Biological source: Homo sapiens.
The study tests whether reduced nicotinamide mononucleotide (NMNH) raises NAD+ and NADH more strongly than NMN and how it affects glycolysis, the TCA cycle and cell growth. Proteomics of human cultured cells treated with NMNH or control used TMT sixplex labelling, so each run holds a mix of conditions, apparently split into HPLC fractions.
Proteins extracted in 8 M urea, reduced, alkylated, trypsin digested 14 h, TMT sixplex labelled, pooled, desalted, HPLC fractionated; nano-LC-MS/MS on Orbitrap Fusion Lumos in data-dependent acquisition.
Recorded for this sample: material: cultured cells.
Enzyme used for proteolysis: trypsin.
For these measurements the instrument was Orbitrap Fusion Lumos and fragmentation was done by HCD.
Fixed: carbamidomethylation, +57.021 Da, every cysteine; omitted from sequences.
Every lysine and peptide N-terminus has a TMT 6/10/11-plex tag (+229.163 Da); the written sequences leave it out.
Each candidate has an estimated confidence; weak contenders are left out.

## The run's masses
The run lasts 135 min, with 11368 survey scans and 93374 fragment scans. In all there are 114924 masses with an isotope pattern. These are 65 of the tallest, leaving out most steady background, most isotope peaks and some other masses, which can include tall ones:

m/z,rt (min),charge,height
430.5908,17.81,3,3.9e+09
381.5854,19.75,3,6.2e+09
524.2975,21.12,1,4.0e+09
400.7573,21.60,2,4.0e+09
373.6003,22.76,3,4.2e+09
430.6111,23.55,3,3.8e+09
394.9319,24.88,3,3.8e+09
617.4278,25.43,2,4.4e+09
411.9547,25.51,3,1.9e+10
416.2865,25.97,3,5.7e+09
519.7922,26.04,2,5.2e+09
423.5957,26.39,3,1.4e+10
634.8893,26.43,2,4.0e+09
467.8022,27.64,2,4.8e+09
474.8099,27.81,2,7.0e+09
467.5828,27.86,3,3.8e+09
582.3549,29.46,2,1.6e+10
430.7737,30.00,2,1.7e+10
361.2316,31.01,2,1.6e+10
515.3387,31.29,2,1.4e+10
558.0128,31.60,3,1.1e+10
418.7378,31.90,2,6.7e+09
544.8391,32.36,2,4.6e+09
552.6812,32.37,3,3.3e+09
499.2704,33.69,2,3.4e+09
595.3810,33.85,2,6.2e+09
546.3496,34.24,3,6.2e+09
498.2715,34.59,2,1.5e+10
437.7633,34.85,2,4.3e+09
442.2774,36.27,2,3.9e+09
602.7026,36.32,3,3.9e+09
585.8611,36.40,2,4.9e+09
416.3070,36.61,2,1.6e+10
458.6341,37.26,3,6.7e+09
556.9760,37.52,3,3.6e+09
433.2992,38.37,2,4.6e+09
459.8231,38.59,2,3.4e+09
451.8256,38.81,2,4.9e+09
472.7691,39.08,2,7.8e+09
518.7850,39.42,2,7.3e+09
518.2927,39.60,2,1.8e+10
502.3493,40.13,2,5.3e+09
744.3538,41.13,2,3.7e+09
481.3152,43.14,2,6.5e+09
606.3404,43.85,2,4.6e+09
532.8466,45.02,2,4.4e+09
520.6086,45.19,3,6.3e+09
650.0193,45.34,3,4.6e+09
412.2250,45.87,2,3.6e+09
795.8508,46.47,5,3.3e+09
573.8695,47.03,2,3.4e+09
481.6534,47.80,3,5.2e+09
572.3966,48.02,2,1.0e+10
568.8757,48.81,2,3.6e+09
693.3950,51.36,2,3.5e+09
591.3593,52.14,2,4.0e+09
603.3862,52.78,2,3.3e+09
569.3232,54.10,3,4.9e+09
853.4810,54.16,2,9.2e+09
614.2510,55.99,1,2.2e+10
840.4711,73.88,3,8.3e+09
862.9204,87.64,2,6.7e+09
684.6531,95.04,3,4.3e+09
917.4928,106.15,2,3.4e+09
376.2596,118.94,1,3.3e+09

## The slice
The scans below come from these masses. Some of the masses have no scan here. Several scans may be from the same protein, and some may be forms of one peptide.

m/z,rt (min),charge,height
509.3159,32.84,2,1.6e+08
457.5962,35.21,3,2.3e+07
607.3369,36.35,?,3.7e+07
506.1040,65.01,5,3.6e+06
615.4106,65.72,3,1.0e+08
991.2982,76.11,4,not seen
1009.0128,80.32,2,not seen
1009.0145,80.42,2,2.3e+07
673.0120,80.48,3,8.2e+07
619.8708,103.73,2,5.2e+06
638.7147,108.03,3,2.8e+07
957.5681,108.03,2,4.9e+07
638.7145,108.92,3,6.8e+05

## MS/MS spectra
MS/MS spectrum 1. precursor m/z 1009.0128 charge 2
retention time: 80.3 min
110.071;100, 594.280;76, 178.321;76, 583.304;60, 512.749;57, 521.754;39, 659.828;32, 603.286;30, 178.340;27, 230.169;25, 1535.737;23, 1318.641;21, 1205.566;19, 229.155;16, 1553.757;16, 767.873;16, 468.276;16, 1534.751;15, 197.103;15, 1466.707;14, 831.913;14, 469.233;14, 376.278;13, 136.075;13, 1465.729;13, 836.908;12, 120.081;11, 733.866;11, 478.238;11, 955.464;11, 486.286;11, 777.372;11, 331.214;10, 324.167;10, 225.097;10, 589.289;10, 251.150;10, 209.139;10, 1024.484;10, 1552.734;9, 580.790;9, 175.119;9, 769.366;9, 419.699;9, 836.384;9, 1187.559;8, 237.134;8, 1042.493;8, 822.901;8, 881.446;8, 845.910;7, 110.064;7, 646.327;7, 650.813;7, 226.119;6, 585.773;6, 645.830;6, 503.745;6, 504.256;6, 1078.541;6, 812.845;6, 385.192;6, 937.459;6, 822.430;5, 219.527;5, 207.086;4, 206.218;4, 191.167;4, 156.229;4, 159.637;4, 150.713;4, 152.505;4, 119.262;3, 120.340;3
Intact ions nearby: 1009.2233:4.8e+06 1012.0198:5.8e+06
Putative peptide: THN(deam)GESVSYLFSHVPL (very strong)
Source protein: Ribose-phosphate pyrophosphokinase 1 (PRPS1, P60891) (or a close relative)
Assigned peaks: 229.16 [y2], 331.21 [b1], 468.28 [b2], 583.30 [b3], 769.37 [b5], 955.46 [b7], 1042.49 [b8], 521.75 [b8^2+], 1205.57 [b9], 603.29 [b9^2+], 1318.64 [b10], 659.83 [b10^2+], 1465.73 [b11], 1552.73 [b12], 937.46 [b7-H2O], 1024.48 [b8-H2O], 512.75 [b8-H2O^2+], 1187.56 [b9-H2O], 594.28 [b9-H2O^2+], 650.81 [b10-H2O^2+], 1534.75 [b12-H2O], 1535.74 [b12-NH3], 767.87 [b12-H2O^2+], 197.10 [internal SH-CO], 207.09 [internal SH-H2O], 209.14 [internal HV-CO], 225.10 [internal SH], 237.13 [internal HV], 324.17 [internal SHV], 110.07 [imm. H], 120.08 [imm. F], 136.08 [imm. Y], 230.17 [cleaved tag]

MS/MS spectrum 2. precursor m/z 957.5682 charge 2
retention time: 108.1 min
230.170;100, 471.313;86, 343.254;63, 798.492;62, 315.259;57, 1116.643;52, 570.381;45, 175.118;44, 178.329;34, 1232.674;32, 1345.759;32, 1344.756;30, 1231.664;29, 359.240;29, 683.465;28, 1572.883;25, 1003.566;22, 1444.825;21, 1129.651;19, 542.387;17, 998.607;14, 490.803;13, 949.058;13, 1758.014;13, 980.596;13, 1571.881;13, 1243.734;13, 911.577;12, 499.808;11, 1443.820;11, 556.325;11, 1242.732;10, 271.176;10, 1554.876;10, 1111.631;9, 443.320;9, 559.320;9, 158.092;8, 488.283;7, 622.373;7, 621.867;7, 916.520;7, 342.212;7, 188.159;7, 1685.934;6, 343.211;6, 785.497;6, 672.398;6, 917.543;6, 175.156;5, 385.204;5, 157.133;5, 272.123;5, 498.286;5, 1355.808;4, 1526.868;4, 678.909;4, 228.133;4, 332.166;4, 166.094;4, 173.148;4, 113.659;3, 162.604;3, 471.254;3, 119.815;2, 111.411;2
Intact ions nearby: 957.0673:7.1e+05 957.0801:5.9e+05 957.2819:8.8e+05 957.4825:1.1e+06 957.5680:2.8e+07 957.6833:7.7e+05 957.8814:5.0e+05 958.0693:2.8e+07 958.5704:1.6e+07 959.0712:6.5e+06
Putative peptide: IQVIDISMILAEAIR (very strong)
Source protein: Ribose-phosphate pyrophosphokinase 1 (PRPS1, P60891) (or a close relative)
Assigned peaks: 175.12 [y1], 359.24 [y3], 488.28 [y4], 559.32 [y5], 672.40 [y6], 916.52 [y8], 1003.57 [y9], 1116.64 [y10], 1231.66 [y11], 1344.76 [y12], 1443.82 [y13], 1571.88 [y14], 343.25 [b1], 471.31 [b2], 570.38 [b3], 683.47 [b4], 798.49 [b5], 911.58 [b6], 998.61 [b7], 1129.65 [b8], 1242.73 [b9], 1355.81 [b10], 158.09 [y1-NH3], 271.18 [y2-NH3], 342.21 [y3-NH3], 471.25 [y4-NH3], 980.60 [b7-H2O], 1111.63 [b8-H2O], 315.26 [a1], 443.32 [a2], 542.39 [a3], 949.06 [parent-NH3^2+], 228.13 [internal QV], 272.12 [internal AEA], 332.17 [internal ISM], 230.17 [cleaved tag], 1232.67 [y11 isotope], 1243.73 [b9 isotope], 1345.76 [y12 isotope]

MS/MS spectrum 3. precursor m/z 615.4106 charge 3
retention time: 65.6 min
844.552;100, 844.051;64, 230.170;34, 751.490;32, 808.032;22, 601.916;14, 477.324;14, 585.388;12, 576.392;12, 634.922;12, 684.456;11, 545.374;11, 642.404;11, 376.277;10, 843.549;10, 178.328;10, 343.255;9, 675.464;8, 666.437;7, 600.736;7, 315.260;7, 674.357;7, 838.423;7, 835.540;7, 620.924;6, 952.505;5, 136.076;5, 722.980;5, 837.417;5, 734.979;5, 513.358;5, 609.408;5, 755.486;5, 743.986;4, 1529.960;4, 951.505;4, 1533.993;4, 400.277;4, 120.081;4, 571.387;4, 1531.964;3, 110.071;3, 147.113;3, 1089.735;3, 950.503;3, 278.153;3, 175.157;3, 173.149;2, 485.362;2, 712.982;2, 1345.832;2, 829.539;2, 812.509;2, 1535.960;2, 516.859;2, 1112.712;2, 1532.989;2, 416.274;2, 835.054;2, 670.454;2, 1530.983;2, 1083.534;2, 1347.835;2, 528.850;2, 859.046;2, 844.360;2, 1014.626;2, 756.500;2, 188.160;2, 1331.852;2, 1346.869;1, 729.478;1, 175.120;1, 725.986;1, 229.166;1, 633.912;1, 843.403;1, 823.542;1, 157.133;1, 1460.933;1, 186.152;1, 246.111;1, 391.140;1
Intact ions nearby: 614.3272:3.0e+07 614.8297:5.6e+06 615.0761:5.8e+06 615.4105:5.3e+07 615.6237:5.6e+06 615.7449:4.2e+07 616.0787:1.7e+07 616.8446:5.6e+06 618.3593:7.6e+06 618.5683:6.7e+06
Putative peptide: LGLELGKVVTK (very strong)
Source protein: Ribose-phosphate pyrophosphokinase 1 (PRPS1, P60891) (or a close relative)
Assigned peaks: 376.28 [y1], 477.32 [y2], 576.39 [y3], 675.46 [y4], 516.86 [y5^2+], 1089.74 [y6], 545.37 [y6^2+], 601.92 [y7^2+], 666.44 [y8^2+], 722.98 [y9^2+], 751.49 [y10^2+], 343.26 [b1], 400.28 [b2], 513.36 [b3], 642.40 [b4], 755.49 [b5], 812.51 [b6], 585.39 [b7^2+], 634.92 [b8^2+], 684.46 [b9^2+], 734.98 [b10^2+], 315.26 [a1], 485.36 [a3], 609.41 [parent-H2O^3+], 230.17 [cleaved tag]

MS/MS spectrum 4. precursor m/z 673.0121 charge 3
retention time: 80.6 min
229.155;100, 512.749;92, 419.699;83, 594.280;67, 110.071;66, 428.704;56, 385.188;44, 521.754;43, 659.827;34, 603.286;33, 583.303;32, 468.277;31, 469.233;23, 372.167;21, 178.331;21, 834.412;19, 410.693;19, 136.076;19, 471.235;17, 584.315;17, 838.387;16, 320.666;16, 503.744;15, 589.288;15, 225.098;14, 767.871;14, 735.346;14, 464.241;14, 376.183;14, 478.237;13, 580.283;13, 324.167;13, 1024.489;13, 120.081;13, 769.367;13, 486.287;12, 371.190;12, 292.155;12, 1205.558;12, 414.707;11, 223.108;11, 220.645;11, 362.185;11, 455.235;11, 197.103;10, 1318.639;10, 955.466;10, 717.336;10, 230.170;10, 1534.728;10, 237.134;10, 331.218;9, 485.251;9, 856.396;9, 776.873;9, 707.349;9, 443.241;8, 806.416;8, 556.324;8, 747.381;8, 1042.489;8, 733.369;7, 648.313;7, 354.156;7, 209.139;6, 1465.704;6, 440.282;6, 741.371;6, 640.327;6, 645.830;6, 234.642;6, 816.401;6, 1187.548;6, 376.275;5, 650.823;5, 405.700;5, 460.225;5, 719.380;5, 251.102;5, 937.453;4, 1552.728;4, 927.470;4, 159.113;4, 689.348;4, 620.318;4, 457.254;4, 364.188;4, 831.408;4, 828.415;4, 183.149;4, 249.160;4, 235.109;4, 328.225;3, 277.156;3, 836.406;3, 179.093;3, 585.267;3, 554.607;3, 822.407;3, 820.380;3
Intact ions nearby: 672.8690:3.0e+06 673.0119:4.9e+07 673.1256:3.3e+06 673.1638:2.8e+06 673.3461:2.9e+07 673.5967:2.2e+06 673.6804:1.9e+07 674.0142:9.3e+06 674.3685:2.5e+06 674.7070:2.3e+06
The same neutral mass as scan 1, at another charge and at about the same time. Shared peaks include scan 1's b8, b8^2+, b9, b9^2+, b10, b10^2+, b11 and y2.
Putative peptide: THN(deam)GESVSYLFSHVPL (very strong)
Source protein: Ribose-phosphate pyrophosphokinase 1 (PRPS1, P60891) (or a close relative)
Assigned peaks: 229.16 [y2], 328.23 [y3], 331.22 [b1], 468.28 [b2], 234.64 [b2^2+], 583.30 [b3], 292.16 [b3^2+], 640.33 [b4], 320.67 [b4^2+], 769.37 [b5], 385.19 [b5^2+], 856.40 [b6], 428.70 [b6^2+], 955.47 [b7], 478.24 [b7^2+], 1042.49 [b8], 521.75 [b8^2+], 1205.56 [b9], 603.29 [b9^2+], 1318.64 [b10], 659.83 [b10^2+], 1465.70 [b11], 733.37 [b11^2+], 776.87 [b12^2+], 376.18 [b5-H2O^2+], 838.39 [b6-H2O], 419.70 [b6-H2O^2+], 937.45 [b7-H2O], 469.23 [b7-H2O^2+], 1024.49 [b8-H2O], 512.75 [b8-H2O^2+], 1187.55 [b9-H2O], 594.28 [b9-H2O^2+], 650.82 [b10-H2O^2+], 1534.73 [b12-H2O], 767.87 [b12-H2O^2+], 836.41 [b13-H2O^2+], 440.28 [a2], 741.37 [a5], 927.47 [a7], 197.10 [internal SH-CO], 209.14 [internal HV-CO], 223.11 [internal SY-CO], 225.10 [internal SH], 235.11 [internal FS], 237.13 [internal HV], 249.16 [internal YL-CO], 251.10 [internal SY], 277.16 [internal YL], 324.17 [internal SHV], 354.16 [internal FSH-H2O], 364.19 [internal SYL], 372.17 [internal FSH], 471.24 [internal FSHV], 485.25 [internal LFSH], 110.07 [imm. H], 120.08 [imm. F], 136.08 [imm. Y], 230.17 [cleaved tag]

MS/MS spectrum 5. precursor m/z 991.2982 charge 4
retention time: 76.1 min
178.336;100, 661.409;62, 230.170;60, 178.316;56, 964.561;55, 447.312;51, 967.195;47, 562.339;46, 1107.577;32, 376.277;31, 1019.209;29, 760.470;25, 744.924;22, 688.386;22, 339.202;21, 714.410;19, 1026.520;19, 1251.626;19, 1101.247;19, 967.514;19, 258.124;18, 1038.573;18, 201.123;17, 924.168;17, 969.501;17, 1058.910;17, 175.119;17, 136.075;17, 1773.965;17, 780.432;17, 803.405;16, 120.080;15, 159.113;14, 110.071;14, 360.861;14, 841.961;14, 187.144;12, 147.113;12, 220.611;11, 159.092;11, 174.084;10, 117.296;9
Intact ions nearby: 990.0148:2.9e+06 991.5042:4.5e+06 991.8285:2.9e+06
Putative peptide: no confident match

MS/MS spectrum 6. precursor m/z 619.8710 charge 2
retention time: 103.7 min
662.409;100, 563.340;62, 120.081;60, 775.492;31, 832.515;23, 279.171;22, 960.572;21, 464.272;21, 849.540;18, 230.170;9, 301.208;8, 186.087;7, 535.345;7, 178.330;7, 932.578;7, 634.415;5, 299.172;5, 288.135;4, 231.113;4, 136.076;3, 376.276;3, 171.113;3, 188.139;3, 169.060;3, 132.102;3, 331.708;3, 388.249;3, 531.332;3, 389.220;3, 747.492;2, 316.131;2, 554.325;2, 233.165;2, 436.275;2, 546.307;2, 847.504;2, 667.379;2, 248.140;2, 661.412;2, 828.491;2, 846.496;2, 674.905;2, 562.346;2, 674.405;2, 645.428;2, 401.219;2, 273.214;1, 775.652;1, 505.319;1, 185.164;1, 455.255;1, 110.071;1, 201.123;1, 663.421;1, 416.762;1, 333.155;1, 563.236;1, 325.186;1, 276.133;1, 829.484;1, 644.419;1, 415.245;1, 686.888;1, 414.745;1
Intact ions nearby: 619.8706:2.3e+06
Putative peptide: AYVVLGQFL (very strong)
Source protein: Barrier-to-autointegration factor (BANF1, O75531)
Assigned peaks: 132.10 [y1], 279.17 [y2], 301.21 [b1], 464.27 [b2], 563.34 [b3], 662.41 [b4], 775.49 [b5], 832.52 [b6], 960.57 [b7], 389.22 [y3-H2O], 273.21 [a1], 436.28 [a2], 535.35 [a3], 634.42 [a4], 932.58 [a7], 171.11 [internal LG], 186.09 [internal GQ], 248.14 [internal QF-CO], 276.13 [internal QF], 299.17 [internal LGQ], 333.16 [internal GQF], 120.08 [imm. F], 136.08 [imm. Y], 230.17 [cleaved tag]

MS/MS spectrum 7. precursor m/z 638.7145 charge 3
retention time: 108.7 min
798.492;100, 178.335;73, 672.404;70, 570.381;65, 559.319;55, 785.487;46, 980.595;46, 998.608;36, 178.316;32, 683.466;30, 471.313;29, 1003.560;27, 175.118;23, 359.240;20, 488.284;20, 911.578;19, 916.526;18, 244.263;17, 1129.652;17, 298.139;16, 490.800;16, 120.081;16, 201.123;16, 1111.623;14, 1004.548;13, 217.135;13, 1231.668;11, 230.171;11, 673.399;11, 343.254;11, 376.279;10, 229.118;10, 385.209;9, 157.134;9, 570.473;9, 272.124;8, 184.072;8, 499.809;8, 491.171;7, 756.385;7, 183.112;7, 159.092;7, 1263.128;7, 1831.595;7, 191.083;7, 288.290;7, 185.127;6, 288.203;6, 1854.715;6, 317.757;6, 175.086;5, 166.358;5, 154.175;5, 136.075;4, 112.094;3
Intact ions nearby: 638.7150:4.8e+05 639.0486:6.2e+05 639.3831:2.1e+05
Same neutral mass as scan 2, at another charge. The peaks in common include that scan's y1, y3, y4, y5, y6, y8, y9 and y11.
Putative peptide: IQVIDISMILAEAIR (very strong)
Source protein: Ribose-phosphate pyrophosphokinase 1 (PRPS1, P60891) (or a close relative)
Assigned peaks: 175.12 [y1], 288.20 [y2], 359.24 [y3], 488.28 [y4], 559.32 [y5], 672.40 [y6], 785.49 [y7], 916.53 [y8], 1003.56 [y9], 1231.67 [y11], 343.25 [b1], 471.31 [b2], 570.38 [b3], 683.47 [b4], 798.49 [b5], 911.58 [b6], 998.61 [b7], 1129.65 [b8], 980.60 [b7-H2O], 157.13 [internal LA-CO], 183.11 [internal IS-H2O], 185.13 [internal LA], 201.12 [internal IS], 229.12 [internal ID], 272.12 [internal AEA], 385.21 [internal LAEA], 230.17 [cleaved tag]

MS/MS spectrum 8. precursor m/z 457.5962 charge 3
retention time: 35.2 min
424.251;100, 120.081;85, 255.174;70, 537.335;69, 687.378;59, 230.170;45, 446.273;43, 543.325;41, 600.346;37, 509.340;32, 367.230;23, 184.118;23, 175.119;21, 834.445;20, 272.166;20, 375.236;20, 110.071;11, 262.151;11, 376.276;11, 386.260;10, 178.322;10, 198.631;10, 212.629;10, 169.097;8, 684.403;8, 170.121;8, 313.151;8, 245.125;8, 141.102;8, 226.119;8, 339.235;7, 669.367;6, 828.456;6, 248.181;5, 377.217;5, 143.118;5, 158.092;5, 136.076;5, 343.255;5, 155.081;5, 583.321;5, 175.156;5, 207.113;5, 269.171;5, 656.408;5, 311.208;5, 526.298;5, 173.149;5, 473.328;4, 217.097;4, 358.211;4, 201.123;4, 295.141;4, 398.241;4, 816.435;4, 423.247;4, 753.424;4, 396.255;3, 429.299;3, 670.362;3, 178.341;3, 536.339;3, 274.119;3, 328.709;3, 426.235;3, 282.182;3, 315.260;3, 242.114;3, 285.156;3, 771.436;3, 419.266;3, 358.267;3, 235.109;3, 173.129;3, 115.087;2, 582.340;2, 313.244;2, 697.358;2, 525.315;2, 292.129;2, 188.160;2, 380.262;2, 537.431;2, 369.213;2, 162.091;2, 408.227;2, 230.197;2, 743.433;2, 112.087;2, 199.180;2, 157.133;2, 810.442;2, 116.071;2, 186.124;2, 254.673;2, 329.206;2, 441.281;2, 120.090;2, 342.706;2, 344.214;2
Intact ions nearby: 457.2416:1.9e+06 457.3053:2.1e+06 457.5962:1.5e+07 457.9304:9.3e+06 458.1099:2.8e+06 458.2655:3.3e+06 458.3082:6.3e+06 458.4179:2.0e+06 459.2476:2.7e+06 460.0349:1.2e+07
Putative peptide: HGIFSGPAISR (very strong)
Source protein: Ribose-phosphate pyrophosphokinase 1 (PRPS1, P60891) (or a close relative)
Assigned peaks: 175.12 [y1], 262.15 [y2], 375.24 [y3], 446.27 [y4], 543.33 [y5], 272.17 [y5^2+], 600.35 [y6], 687.38 [y7], 834.45 [y8], 367.23 [b1], 184.12 [b1^2+], 424.25 [b2], 212.63 [b2^2+], 537.34 [b3], 269.17 [b3^2+], 684.40 [b4], 342.71 [b4^2+], 771.44 [b5], 828.46 [b6], 158.09 [y1-NH3], 245.13 [y2-NH3], 358.21 [y3-NH3], 525.32 [y5-H2O], 526.30 [y5-NH3], 582.34 [y6-H2O], 583.32 [y6-NH3], 669.37 [y7-H2O], 816.44 [y8-H2O], 753.42 [b5-H2O], 377.22 [b5-H2O^2+], 810.44 [b6-H2O], 339.24 [a1], 396.26 [a2], 509.34 [a3], 656.41 [a4], 141.10 [internal PA-CO], 155.08 [internal GP], 169.10 [internal PA], 173.13 [internal IS-CO], 201.12 [internal IS], 207.11 [internal FS-CO], 217.10 [internal FS-H2O], 226.12 [internal GPA], 235.11 [internal FS], 242.11 [internal SGP], 274.12 [internal FSG-H2O], 282.18 [internal PAI], 292.13 [internal FSG], 313.15 [internal SGPA], 369.21 [internal PAIS], 110.07 [imm. H], 112.09 [imm. R-NH3], 120.08 [imm. F], 230.17 [cleaved tag]

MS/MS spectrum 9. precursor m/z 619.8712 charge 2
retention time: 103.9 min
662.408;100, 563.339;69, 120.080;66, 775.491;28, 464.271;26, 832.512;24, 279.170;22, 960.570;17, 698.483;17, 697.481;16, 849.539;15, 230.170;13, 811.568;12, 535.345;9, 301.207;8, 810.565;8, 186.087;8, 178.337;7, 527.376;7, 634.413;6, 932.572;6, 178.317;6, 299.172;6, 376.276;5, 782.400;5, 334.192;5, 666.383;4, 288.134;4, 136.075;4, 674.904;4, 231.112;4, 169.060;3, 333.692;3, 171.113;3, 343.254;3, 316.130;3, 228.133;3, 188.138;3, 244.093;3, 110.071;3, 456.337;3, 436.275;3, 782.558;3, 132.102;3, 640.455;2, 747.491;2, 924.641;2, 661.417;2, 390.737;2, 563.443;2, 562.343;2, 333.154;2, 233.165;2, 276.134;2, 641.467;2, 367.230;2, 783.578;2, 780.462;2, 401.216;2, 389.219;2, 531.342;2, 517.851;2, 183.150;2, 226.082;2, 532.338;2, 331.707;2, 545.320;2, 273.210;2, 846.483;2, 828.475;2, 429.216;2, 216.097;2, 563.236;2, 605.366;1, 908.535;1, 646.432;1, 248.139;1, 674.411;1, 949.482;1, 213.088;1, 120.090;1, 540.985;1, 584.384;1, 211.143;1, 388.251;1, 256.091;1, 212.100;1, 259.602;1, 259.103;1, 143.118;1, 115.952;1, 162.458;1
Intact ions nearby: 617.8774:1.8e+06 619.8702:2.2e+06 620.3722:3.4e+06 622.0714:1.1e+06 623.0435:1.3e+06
Same precursor as scan 6 and at about the same time. Shared peaks include scan 6's b2, b3, b4, b5, b6, b7, y1 and y2.
Putative peptide: AYVVLGQFL (very strong)
Source protein: Barrier-to-autointegration factor (BANF1, O75531)
Assigned peaks: 132.10 [y1], 279.17 [y2], 301.21 [b1], 464.27 [b2], 563.34 [b3], 662.41 [b4], 775.49 [b5], 832.51 [b6], 960.57 [b7], 389.22 [y3-H2O], 273.21 [a1], 436.28 [a2], 535.35 [a3], 634.41 [a4], 932.57 [a7], 143.12 [internal LG-CO], 171.11 [internal LG], 186.09 [internal GQ], 248.14 [internal QF-CO], 276.13 [internal QF], 299.17 [internal LGQ], 333.15 [internal GQF], 120.08 [imm. F], 136.08 [imm. Y], 230.17 [cleaved tag]

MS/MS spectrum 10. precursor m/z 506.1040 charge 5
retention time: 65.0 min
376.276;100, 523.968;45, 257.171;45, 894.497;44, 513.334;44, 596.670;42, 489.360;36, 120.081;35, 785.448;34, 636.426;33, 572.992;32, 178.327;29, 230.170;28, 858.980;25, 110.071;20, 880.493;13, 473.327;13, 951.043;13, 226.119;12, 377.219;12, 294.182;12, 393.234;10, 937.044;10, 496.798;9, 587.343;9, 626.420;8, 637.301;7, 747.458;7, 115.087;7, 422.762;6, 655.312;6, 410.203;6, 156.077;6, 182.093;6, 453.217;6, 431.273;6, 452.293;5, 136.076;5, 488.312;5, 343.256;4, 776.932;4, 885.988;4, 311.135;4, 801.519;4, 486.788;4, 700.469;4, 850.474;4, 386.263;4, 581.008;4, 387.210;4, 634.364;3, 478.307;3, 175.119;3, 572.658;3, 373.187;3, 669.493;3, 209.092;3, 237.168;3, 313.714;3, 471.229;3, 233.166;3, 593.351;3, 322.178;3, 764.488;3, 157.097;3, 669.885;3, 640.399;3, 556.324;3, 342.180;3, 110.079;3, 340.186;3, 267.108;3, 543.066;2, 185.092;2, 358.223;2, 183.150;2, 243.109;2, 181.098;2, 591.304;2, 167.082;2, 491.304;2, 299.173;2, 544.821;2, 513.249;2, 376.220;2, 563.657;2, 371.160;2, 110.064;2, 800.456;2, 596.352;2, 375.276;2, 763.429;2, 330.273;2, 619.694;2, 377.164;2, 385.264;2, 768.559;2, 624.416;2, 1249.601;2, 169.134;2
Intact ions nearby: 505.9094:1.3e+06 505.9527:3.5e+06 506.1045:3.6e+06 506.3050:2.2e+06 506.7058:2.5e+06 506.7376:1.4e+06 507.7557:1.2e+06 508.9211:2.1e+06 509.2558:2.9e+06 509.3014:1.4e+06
Putative peptide: RVTSIADRLNVDFALIHK (very strong)
Source protein: Ribose-phosphate pyrophosphokinase 1 (PRPS1, P60891)
Assigned peaks: 376.28 [y1], 513.33 [y2], 257.17 [y2^2+], 626.42 [y3], 313.71 [y3^2+], 581.01 [y13^3+], 486.79 [b7^2+], 785.45 [b12^2+], 523.97 [b12^3+], 858.98 [b13^2+], 572.99 [b13^3+], 894.50 [b14^2+], 596.67 [b14^3+], 951.04 [b15^2+], 634.36 [b15^3+], 556.32 [b8-NH3^2+], 669.89 [b10-NH3^2+], 776.93 [b12-NH3^2+], 850.47 [b13-NH3^2+], 885.99 [b14-NH3^2+], 110.07 [imm. H], 120.08 [imm. F], 230.17 [cleaved tag]

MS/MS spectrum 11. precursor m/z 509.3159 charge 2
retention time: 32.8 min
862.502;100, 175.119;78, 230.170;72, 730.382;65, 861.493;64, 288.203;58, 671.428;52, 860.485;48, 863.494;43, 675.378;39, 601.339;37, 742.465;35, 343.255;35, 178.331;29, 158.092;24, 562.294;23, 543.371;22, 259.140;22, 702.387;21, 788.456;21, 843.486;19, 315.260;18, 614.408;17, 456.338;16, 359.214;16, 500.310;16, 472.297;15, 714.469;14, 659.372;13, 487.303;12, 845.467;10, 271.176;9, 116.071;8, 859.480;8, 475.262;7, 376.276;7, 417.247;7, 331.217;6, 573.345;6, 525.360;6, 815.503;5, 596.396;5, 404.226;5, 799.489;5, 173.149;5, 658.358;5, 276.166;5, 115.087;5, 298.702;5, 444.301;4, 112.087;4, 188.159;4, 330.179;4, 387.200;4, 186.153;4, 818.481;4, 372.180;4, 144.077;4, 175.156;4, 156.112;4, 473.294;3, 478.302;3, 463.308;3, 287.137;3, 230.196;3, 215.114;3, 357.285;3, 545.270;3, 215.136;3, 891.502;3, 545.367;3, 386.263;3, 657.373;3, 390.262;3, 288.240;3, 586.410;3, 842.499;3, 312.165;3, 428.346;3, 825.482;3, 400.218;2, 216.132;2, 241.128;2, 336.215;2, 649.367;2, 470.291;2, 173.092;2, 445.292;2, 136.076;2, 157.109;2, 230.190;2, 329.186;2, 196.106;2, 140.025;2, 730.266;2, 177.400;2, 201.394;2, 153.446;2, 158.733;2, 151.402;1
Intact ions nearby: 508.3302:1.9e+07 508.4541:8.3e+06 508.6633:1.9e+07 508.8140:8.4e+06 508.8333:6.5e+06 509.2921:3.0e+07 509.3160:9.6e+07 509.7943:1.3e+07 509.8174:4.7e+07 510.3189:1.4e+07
Putative peptide: LLSAGATR (very strong)
Source protein: Ribose-phosphate pyrophosphokinase 1 (PRPS1, P60891) (or a close relative)
Assigned peaks: 175.12 [y1], 276.17 [y2], 404.23 [y4], 475.26 [y5], 562.29 [y6], 675.38 [y7], 343.26 [b1], 456.34 [b2], 543.37 [b3], 614.41 [b4], 671.43 [b5], 742.47 [b6], 157.11 [y1-H2O], 158.09 [y1-NH3], 259.14 [y2-NH3], 330.18 [y3-NH3], 387.20 [y4-NH3], 545.27 [y6-NH3], 657.37 [y7-H2O], 658.36 [y7-NH3], 329.19 [y7-H2O^2+], 525.36 [b3-H2O], 596.40 [b4-H2O], 315.26 [a1], 428.35 [a2], 586.41 [a4], 714.47 [a6], 500.31 [parent-H2O^2+], 287.14 [internal SAGA], 112.09 [imm. R-NH3], 230.17 [cleaved tag]

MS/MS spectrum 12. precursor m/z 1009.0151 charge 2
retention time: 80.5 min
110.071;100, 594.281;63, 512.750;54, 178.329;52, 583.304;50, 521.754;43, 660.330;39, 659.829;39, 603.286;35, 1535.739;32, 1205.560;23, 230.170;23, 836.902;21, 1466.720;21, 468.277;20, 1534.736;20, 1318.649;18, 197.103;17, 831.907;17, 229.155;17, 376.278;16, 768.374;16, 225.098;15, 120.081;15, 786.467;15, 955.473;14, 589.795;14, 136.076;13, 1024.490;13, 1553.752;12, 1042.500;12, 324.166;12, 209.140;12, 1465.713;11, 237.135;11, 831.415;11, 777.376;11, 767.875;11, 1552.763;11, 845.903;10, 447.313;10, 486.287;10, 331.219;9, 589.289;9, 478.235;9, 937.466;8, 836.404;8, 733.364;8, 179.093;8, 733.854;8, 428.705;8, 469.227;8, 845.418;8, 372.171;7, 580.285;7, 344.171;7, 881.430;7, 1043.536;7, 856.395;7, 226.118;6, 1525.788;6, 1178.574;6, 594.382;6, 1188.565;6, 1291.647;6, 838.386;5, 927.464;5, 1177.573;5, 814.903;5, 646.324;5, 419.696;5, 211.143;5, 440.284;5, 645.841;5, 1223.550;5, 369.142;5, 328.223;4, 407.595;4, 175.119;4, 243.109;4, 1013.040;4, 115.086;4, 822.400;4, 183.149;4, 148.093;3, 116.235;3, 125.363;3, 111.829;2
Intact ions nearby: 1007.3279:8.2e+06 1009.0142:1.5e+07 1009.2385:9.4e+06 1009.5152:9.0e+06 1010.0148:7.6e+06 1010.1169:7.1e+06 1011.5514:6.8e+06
Same neutral mass as scan 4, in a different charge state and at about the same time. The peaks in common include scan 4's b9, b9^2+, b10, b10^2+, b11, b11^2+, y2 and y3.
Putative peptide: THN(deam)GESVSYLFSHVPL (very strong)
Source protein: Ribose-phosphate pyrophosphokinase 1 (PRPS1, P60891) (or a close relative)
Assigned peaks: 229.16 [y2], 328.22 [y3], 331.22 [b1], 468.28 [b2], 583.30 [b3], 856.40 [b6], 955.47 [b7], 1042.50 [b8], 521.75 [b8^2+], 1205.56 [b9], 603.29 [b9^2+], 1318.65 [b10], 659.83 [b10^2+], 1465.71 [b11], 733.36 [b11^2+], 1552.76 [b12], 211.14 [y2-H2O], 838.39 [b6-H2O], 937.47 [b7-H2O], 1024.49 [b8-H2O], 512.75 [b8-H2O^2+], 594.28 [b9-H2O^2+], 1534.74 [b12-H2O], 767.88 [b12-H2O^2+], 836.40 [b13-H2O^2+], 836.90 [b13-NH3^2+], 440.28 [a2], 1177.57 [a9], 197.10 [internal SH-CO], 209.14 [internal HV-CO], 225.10 [internal SH], 237.14 [internal HV], 324.17 [internal SHV], 110.07 [imm. H], 120.08 [imm. F], 136.08 [imm. Y], 230.17 [cleaved tag], 660.33 [b10^2+ isotope], 768.37 [b12-H2O^2+ isotope], 1178.57 [a9 isotope], 1535.74 [b12-H2O isotope]

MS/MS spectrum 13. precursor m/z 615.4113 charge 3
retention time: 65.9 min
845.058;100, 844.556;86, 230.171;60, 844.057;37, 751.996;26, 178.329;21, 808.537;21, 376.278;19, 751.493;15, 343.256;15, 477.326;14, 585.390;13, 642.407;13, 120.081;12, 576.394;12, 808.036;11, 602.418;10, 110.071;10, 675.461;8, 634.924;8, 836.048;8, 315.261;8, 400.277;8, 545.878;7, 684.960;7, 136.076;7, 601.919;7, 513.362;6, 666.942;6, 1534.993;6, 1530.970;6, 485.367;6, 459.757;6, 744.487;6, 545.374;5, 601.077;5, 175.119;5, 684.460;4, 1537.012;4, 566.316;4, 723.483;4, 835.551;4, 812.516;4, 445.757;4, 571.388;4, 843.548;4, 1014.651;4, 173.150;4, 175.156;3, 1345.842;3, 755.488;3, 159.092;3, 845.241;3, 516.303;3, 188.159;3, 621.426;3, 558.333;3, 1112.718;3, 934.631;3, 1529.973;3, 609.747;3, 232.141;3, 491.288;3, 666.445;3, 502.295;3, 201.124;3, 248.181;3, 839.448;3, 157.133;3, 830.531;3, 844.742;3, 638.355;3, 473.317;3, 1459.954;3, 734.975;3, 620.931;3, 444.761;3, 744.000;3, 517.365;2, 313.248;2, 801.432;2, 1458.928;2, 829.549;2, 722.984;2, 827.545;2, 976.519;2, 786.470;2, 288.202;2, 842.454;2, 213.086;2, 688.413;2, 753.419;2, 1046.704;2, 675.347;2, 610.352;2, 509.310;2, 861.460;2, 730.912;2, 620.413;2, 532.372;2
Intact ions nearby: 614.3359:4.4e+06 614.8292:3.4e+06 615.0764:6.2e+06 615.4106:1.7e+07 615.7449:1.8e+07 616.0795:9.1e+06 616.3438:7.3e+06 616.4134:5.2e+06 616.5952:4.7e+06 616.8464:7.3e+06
Same precursor as scan 3 and at about the same time. Shared peaks include that scan's y2, y3, y4, y6^2+, y7^2+, y8^2+, y9^2+ and y10^2+.
Putative peptide: LGLELGKVVTK (very strong)
Source protein: Ribose-phosphate pyrophosphokinase 1 (PRPS1, P60891) (or a close relative)
Assigned peaks: 376.28 [y1], 477.33 [y2], 576.39 [y3], 675.46 [y4], 545.37 [y6^2+], 601.92 [y7^2+], 666.45 [y8^2+], 722.98 [y9^2+], 751.49 [y10^2+], 343.26 [b1], 400.28 [b2], 513.36 [b3], 642.41 [b4], 755.49 [b5], 812.52 [b6], 585.39 [b7^2+], 634.92 [b8^2+], 684.46 [b9^2+], 734.98 [b10^2+], 315.26 [a1], 485.37 [a3], 230.17 [cleaved tag], 684.96 [b9^2+ isotope], 752.00 [y10^2+ isotope]

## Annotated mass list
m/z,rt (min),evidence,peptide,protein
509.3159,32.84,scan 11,LLSAGATR,PRPS1 (or a close relative)
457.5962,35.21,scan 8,HGIFSGPAISR,PRPS1 (or a close relative)
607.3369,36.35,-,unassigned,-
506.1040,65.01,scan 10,RVTSIADRLNVDFALIHK,PRPS1
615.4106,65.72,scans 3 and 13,LGLELGKVVTK,PRPS1 (or a close relative)
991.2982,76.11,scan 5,unassigned,-
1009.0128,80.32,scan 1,THN(deam)GESVSYLFSHVPL,PRPS1 (or a close relative)
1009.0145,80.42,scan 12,THN(deam)GESVSYLFSHVPL,PRPS1 (or a close relative)
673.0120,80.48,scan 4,THN(deam)GESVSYLFSHVPL,PRPS1 (or a close relative)
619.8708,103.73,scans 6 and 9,AYVVLGQFL,BANF1
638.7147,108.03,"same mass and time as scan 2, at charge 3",IQVIDISMILAEAIR,PRPS1 (or a close relative)
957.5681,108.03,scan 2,IQVIDISMILAEAIR,PRPS1 (or a close relative)
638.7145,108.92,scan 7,IQVIDISMILAEAIR,PRPS1 (or a close relative)

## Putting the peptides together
- Scans 1, 2, 3, 4, 7, 8, 10, 11, 12 and 13: 6 peptides of Ribose-phosphate pyrophosphokinase 1 (PRPS1, P60891). These scans cover residues 23-33, 177-194, 236-243, 250-260, 287-301 and 303-318 of its 318 residues. 5 of the peptides could also come from a close relative.